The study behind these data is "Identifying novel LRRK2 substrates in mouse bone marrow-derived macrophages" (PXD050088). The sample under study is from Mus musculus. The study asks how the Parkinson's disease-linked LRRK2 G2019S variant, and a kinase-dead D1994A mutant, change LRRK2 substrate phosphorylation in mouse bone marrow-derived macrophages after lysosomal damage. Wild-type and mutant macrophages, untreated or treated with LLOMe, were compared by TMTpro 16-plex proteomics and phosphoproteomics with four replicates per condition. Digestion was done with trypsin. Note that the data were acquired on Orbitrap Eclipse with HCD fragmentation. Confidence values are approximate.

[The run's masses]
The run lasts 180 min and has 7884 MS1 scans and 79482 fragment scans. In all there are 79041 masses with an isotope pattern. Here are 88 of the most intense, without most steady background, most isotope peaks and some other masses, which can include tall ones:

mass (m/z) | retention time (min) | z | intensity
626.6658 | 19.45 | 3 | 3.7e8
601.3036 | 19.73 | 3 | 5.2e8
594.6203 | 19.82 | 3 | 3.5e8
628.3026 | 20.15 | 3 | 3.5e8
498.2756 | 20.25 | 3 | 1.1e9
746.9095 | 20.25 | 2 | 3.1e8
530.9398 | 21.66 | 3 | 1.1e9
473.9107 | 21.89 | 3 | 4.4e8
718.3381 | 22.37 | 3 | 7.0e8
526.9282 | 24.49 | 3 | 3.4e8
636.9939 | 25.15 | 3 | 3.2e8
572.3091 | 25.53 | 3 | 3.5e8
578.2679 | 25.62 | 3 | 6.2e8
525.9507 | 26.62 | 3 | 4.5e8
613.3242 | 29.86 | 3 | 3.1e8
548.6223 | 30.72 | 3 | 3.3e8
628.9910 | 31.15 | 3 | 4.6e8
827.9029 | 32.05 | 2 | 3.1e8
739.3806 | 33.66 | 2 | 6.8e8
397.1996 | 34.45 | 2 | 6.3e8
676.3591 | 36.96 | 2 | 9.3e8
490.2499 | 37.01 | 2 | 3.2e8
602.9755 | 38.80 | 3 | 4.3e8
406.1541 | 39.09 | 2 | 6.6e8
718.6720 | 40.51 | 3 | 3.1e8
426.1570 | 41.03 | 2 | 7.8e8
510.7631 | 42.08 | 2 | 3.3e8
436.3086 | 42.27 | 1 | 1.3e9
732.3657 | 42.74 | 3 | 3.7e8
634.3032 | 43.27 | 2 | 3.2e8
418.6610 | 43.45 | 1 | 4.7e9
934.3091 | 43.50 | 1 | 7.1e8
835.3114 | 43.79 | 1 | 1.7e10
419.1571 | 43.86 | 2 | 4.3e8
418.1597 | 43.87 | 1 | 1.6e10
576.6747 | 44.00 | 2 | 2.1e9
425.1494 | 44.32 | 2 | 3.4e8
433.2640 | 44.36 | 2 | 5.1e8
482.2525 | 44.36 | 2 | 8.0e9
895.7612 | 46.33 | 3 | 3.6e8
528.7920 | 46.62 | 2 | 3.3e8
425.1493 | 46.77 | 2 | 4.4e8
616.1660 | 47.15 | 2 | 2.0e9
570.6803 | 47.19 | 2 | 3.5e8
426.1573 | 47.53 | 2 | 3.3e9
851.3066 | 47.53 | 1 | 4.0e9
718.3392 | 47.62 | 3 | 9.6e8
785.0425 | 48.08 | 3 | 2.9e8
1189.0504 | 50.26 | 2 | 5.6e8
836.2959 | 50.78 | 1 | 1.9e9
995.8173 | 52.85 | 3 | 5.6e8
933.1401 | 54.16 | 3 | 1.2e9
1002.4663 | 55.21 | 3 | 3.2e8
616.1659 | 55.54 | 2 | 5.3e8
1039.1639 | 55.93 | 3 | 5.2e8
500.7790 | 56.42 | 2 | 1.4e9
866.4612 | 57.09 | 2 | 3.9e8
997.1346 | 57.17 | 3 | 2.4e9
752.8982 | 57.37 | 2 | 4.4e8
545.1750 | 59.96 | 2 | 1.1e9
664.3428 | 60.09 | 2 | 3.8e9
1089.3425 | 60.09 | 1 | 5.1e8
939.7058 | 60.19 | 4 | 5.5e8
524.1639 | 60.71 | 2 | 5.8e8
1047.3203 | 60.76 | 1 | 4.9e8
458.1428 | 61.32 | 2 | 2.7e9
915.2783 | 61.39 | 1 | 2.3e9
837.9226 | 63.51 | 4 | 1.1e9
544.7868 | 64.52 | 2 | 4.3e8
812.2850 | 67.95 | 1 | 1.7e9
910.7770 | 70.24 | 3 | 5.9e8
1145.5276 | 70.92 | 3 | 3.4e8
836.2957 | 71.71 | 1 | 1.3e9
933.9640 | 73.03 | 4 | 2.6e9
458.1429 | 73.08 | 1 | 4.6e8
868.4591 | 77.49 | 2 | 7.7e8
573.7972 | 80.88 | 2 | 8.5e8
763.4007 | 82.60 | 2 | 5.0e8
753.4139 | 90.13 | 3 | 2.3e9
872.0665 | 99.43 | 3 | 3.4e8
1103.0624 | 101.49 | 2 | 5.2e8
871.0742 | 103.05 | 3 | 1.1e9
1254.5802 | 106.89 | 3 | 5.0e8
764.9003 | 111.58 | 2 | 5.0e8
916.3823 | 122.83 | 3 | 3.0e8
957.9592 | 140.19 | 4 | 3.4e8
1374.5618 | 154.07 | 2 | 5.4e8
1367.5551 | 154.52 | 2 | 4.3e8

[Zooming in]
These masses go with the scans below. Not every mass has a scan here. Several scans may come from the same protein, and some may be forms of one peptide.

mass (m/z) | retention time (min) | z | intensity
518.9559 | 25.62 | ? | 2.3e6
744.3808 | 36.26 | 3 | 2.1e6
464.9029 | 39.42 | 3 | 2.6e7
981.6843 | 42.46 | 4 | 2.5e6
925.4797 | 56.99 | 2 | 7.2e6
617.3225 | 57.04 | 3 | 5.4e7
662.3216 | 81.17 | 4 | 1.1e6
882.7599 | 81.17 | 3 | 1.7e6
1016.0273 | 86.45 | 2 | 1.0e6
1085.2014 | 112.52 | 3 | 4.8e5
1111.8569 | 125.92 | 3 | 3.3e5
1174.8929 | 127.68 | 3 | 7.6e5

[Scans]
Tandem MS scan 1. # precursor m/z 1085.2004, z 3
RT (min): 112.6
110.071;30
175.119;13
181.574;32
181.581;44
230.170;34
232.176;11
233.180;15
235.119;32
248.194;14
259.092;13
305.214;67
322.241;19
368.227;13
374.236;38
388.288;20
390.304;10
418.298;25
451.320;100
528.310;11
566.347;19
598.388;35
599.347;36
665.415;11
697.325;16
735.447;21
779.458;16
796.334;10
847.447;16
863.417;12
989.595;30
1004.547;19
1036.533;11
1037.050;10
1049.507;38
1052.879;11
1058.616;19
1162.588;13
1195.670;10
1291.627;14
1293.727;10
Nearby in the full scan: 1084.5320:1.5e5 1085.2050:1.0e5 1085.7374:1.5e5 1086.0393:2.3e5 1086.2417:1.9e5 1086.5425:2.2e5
Candidate: (tmtpro)-IGNEESDLEEAC(cam)VLPHS(ph)PINVDK(tmtpro)
ID confidence: very strong, 99%
From: E3 ubiquitin-protein ligase HERC2 (Herc2, Q4U2R1)
Peak identities: 451.320 is y1; 566.347 is y2; 665.415 is y3; 779.458 is y4; 989.595 is y6; 418.298 is b1; 847.447 is b5; 1049.507 is b7; 1162.588 is b8; 1291.627 is b9; 1058.616 is y7-H3PO4; 1195.670 is y8-H3PO4; 390.304 is a1; 110.071 is Imm-H; 305.214 is cleaved tag

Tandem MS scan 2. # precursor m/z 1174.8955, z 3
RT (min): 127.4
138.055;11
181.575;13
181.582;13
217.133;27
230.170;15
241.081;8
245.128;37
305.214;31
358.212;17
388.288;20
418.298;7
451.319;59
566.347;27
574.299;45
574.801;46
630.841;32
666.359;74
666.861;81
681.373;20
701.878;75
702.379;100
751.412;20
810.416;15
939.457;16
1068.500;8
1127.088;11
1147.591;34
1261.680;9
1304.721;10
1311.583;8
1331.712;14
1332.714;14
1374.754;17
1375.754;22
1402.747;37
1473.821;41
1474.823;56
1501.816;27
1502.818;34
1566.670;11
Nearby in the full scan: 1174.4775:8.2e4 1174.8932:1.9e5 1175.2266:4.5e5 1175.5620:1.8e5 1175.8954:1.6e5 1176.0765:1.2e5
Candidate: (tmtpro)-IRAEEEDLAAVPFLAS(ph)DNEEEEDDK(tmtpro)
ID confidence: very strong, 99%
From: E3 ubiquitin-protein ligase HERC2 (Herc2, Q4U2R1)
Peak identities: 451.319 is y1; 566.347 is y2; 681.373 is y3; 810.416 is y4; 939.457 is y5; 1068.500 is y6; 1311.583 is y8; 418.298 is b1; 1147.591 is b7; 574.299 is b7++; 630.841 is b8++; 1331.712 is b9; 666.359 is b9++; 1402.747 is b10; 701.878 is b10++; 1501.816 is b11; 751.412 is b11++; 1566.670 is y11-H3PO4; 1374.754 is a10; 1473.821 is a11; 217.133 is internal PF-CO; 245.128 is internal PF; 358.212 is internal PFL; 305.214 is cleaved tag; 574.801 is b7++ iso1; 666.861 is b9++ iso1; 702.379 is b10++ iso1; 1332.714 is b9 iso1; 1375.754 is a10 iso1; 1474.823 is a11 iso1; 1502.818 is b11 iso1

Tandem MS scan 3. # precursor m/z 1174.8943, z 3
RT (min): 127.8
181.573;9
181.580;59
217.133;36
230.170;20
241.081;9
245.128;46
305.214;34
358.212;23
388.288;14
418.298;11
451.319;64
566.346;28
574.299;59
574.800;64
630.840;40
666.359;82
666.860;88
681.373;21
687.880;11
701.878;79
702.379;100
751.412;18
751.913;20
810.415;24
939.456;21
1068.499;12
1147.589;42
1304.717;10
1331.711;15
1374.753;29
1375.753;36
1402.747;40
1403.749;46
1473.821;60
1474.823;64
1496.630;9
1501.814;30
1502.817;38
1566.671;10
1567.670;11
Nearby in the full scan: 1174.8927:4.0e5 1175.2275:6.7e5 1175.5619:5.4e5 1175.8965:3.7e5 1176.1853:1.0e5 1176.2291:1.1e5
The same precursor as scan 2 and at about the same time. Shared peaks include scan 2's b11, b11++, y1, y2, y3, y4, y5 and y6.
Candidate: (tmtpro)-IRAEEEDLAAVPFLAS(ph)DNEEEEDDK(tmtpro)
ID confidence: very strong, 99%
From: E3 ubiquitin-protein ligase HERC2 (Herc2, Q4U2R1)
Peak identities: 451.319 is y1; 566.346 is y2; 681.373 is y3; 810.415 is y4; 939.456 is y5; 1068.499 is y6; 418.298 is b1; 1147.589 is b7; 574.299 is b7++; 630.840 is b8++; 1331.711 is b9; 666.359 is b9++; 1402.747 is b10; 701.878 is b10++; 1501.814 is b11; 751.412 is b11++; 1566.671 is y11-H3PO4; 1374.753 is a10; 1473.821 is a11; 217.133 is internal PF-CO; 245.128 is internal PF; 358.212 is internal PFL; 305.214 is cleaved tag; 574.800 is b7++ iso1; 666.860 is b9++ iso1; 702.379 is b10++ iso1; 751.913 is b11++ iso1; 1375.753 is a10 iso1; 1403.749 is b10 iso1; 1474.823 is a11 iso1; 1502.817 is b11 iso1; 1567.670 is y11-H3PO4 iso1

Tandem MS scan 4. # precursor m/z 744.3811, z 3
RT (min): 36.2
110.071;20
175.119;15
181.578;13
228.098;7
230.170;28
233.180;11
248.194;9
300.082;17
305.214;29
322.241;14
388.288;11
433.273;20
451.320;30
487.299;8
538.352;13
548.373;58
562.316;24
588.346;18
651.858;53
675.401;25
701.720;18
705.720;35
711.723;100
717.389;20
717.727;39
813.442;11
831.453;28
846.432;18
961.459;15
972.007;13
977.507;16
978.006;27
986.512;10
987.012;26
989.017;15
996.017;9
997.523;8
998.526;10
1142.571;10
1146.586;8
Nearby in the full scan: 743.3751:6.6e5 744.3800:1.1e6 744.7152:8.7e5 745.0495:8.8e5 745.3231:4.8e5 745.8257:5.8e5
Candidate: (tmtpro)-QEISS(ph)PSRDNGQPK(tmtpro)
ID confidence: moderate, 80%
Alternative assignments: (tmtpro)-QEIS(ph)SPSRDNGQPK(tmtpro) (very weak, 10%)
From: Methylcytosine dioxygenase TET2 (Tet2, Q4JK59)
Peak identities, taking the likeliest candidate: 451.320 is y1; 548.373 is y2; 651.858 is y9++; 433.273 is b1; 562.316 is b2; 675.401 is b3; 831.453 is b5-H3PO4; 711.723 is precursor-H3PO4+++; 305.214 is cleaved tag

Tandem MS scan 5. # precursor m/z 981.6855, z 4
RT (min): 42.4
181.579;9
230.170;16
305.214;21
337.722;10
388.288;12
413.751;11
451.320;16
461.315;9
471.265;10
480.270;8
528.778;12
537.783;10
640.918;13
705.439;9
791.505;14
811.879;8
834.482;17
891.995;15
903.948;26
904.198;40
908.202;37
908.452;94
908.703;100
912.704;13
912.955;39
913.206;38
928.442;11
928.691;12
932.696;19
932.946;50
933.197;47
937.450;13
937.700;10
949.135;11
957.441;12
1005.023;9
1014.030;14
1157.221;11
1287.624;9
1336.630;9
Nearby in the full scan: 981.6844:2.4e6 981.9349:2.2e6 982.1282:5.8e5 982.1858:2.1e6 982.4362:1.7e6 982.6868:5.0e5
Candidate: unassigned

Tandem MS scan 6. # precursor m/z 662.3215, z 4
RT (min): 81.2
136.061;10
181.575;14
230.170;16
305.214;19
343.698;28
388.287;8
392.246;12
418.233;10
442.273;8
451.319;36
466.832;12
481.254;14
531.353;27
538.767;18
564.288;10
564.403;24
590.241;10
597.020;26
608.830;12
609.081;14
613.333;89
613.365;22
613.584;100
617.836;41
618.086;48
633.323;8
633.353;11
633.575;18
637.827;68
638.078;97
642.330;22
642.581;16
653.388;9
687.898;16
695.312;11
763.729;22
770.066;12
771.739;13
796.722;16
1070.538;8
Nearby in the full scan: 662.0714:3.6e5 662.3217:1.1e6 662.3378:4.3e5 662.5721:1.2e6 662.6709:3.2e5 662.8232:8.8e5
Candidate: (tmtpro)-SESARGS(ph)DS(ph)EDEVLRLK(tmtpro)
ID confidence: strong, 90%
Alternative assignments: (tmtpro)-SES(ph)ARGSDS(ph)EDEVLRLK(tmtpro) (very weak, 10%)
From: RNA polymerase-associated protein LEO1 (Leo1, Q5XJE5)
Peak identities, taking the likeliest candidate: 451.319 is y1; 564.403 is y2; 466.832 is y5++; 531.353 is y6++; 653.388 is y8++; 392.246 is b1; 418.233 is b5++; 687.898 is y9-H3PO4++; 481.254 is b7-H3PO4++; 538.767 is b8-H3PO4++; 637.827 is precursor-H3PO4++++; 305.214 is cleaved tag; 638.078 is precursor-H3PO4++++ iso1

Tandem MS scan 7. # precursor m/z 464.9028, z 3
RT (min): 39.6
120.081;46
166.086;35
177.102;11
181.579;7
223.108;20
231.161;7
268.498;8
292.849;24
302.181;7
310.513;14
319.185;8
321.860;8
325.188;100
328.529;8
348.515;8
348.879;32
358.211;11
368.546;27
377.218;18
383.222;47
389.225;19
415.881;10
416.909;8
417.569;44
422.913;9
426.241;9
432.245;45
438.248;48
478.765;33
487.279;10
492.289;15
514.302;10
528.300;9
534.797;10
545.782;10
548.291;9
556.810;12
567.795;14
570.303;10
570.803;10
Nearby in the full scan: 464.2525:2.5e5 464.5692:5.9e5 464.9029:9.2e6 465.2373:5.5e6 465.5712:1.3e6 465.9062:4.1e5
Candidate: (tmtpro)-REGRTS(ph)VGF
ID confidence: moderate, 80%
Alternative assignments: (tmtpro)-REGRT(ph)SVGF (very weak, 20%)
From: Transmembrane protein C16orf54 homolog (Q8C708)
Peak identities, taking the likeliest candidate: 166.086 is y1; 223.108 is y2; 231.161 is b1++; 487.279 is b6-H3PO4++; 432.245 is precursor-H3PO4+++; 120.081 is Imm-F

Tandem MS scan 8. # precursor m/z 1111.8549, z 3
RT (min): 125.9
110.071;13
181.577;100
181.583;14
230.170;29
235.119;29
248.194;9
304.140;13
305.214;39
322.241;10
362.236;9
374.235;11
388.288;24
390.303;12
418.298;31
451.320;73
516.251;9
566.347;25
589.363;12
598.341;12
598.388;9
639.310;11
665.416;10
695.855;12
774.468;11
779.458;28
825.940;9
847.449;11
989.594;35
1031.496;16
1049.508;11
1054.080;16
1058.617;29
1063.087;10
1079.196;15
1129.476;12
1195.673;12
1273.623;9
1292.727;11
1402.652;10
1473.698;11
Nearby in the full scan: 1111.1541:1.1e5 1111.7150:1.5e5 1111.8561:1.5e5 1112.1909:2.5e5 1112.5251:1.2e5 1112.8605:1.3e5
Against scan 1, this peptide measures about 79.96 Da heavier. Shared peaks include that scan's b1, b5, y1, y2, y3, y4 and y6. Moved by the same mass: scan 1's b7 to 1129.476.
Candidate: (tmtpro)-IGNEES(ph)DLEEAC(cam)VLPHS(ph)PINVDK(tmtpro)
ID confidence: very strong, 99%
From: E3 ubiquitin-protein ligase HERC2 (Herc2, Q4U2R1)
Peak identities: 451.320 is y1; 566.347 is y2; 665.416 is y3; 779.458 is y4; 989.594 is y6; 695.855 is y9++; 418.298 is b1; 589.363 is b3; 847.449 is b5; 1129.476 is b7; 1058.617 is y7-H3PO4; 1195.673 is y8-H3PO4; 598.341 is y8-H3PO4++; 1292.727 is y9-H3PO4; 1031.496 is b7-H3PO4; 1273.623 is b9-H3PO4; 1473.698 is b11-H3PO4; 390.303 is a1; 1079.196 is precursor-H3PO4+++; 235.119 is internal PH; 110.071 is Imm-H; 305.214 is cleaved tag

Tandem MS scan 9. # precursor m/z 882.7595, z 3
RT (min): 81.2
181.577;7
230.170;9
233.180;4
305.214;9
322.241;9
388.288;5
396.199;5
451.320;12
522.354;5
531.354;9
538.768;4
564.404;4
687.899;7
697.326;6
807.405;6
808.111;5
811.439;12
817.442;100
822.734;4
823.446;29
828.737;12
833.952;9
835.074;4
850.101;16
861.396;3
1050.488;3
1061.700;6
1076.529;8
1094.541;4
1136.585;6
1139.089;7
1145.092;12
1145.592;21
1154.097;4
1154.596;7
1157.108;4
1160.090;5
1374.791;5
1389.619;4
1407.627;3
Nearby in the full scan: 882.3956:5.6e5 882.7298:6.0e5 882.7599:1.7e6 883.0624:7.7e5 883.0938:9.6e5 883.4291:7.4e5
Candidate: (tmtpro)-S(ph)ESARGSDS(ph)EDEVLRLK(tmtpro)
ID confidence: weak, 45%
Alternative assignments: (tmtpro)-SES(ph)ARGSDS(ph)EDEVLRLK(tmtpro) (very weak, 25%); (tmtpro)-SESARGS(ph)DS(ph)EDEVLRLK(tmtpro) (very weak, 20%)
From: RNA polymerase-associated protein LEO1 (Leo1, Q5XJE5)
Peak identities, taking the likeliest candidate: 451.320 is y1; 564.404 is y2; 1061.700 is y6; 531.354 is y6++; 522.354 is y6-H2O++; 1374.791 is y9-H3PO4; 687.899 is y9-H3PO4++; 817.442 is b5-H3PO4; 1076.529 is b8-H3PO4; 538.768 is b8-H3PO4++; 850.101 is precursor-H3PO4+++; 305.214 is cleaved tag

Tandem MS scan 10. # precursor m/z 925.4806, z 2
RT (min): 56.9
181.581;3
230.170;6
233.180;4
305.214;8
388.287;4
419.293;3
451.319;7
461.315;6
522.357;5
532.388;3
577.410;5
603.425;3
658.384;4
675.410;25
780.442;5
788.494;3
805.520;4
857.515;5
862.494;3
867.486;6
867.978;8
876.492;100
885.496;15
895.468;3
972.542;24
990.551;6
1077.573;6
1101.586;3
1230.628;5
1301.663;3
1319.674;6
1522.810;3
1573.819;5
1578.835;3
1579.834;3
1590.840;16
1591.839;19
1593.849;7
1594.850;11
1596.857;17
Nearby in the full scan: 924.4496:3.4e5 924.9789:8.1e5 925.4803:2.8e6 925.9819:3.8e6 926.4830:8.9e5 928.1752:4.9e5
Candidate: (tmtpro)-RVDLS(ph)DEEAK(tmtpro)
ID confidence: very strong, 99%
From: DNA polymerase delta subunit 3 (Pold3, Q9EQ28)
Peak identities: 451.319 is y1; 522.357 is y2; 780.442 is y4; 895.468 is y5; 461.315 is b1; 675.410 is b3; 788.494 is b4; 1077.573 is y7-H3PO4; 658.384 is b3-NH3; 857.515 is b5-H3PO4; 972.542 is b6-H3PO4; 1101.586 is b7-H3PO4; 1230.628 is b8-H3PO4; 1301.663 is b9-H3PO4; 532.388 is a2; 876.492 is precursor-H3PO4++; 305.214 is cleaved tag

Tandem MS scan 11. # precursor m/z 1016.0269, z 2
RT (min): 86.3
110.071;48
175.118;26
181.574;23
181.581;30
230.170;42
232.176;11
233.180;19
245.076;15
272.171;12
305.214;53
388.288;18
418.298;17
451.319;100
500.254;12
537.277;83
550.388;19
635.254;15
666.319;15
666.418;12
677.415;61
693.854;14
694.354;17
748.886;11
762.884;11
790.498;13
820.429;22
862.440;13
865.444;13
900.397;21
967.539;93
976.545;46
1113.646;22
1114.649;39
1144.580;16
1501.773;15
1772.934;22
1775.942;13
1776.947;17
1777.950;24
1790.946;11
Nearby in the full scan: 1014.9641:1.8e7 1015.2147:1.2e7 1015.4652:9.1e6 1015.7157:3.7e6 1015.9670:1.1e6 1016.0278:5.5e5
Candidate: (ac)-AS(ph)PRTPVSPPELPEK(tmtpro)
ID confidence: weak, 60%
Alternative assignments: (ac)-ASPRT(ph)PVSPPELPEK(tmtpro) (very weak, 25%); another sequence or form (very weak, 15%)
From: EEF1A lysine methyltransferase 4 (Eef1akmt4, P0DPE0) (or a close relative)
Peak identities, taking the likeliest candidate: 451.319 is y1; 677.415 is y3; 790.498 is y4; 1113.646 is y7; 635.254 is b5; 537.277 is b5-H3PO4; 820.429 is b8-H3PO4; 900.397 is b8-H2O; 305.214 is cleaved tag

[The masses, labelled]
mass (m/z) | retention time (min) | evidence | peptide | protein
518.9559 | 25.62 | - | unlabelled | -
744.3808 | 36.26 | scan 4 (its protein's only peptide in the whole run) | (tmtpro)-QEISS(ph)PSRDNGQPK(tmtpro) (site uncertain) | Tet2 (rests on one peptide)
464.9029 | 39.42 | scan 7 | (tmtpro)-REGRTS(ph)VGF (site uncertain) | Transmembrane protein C16orf54 homolog (Q8C708)
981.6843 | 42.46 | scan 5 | unlabelled | -
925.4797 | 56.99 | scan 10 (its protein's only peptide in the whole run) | (tmtpro)-RVDLS(ph)DEEAK(tmtpro) | Pold3 (rests on one peptide)
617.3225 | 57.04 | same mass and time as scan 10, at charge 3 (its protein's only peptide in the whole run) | (tmtpro)-RVDLS(ph)DEEAK(tmtpro) | Pold3 (rests on one peptide)
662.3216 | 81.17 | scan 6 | (tmtpro)-SESARGS(ph)DS(ph)EDEVLRLK(tmtpro) (site uncertain) | Leo1
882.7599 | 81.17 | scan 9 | (tmtpro)-S(ph)ESARGSDS(ph)EDEVLRLK(tmtpro) (site uncertain) | Leo1
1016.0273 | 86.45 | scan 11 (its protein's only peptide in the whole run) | (ac)-AS(ph)PRTPVSPPELPEK(tmtpro) (site uncertain) | Eef1akmt4 (or a close relative) (rests on one peptide)
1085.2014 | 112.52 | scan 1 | (tmtpro)-IGNEESDLEEAC(cam)VLPHS(ph)PINVDK(tmtpro) | Herc2
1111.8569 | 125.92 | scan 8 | (tmtpro)-IGNEES(ph)DLEEAC(cam)VLPHS(ph)PINVDK(tmtpro) | Herc2
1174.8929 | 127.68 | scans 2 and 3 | (tmtpro)-IRAEEEDLAAVPFLAS(ph)DNEEEEDDK(tmtpro) | Herc2

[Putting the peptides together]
- Scans 1, 2, 3 and 8: 2 peptides of E3 ubiquitin-protein ligase HERC2 (Herc2, Q4U2R1). These scans cover residues 1573-1595 and 2914-2938 of its 4836 residues.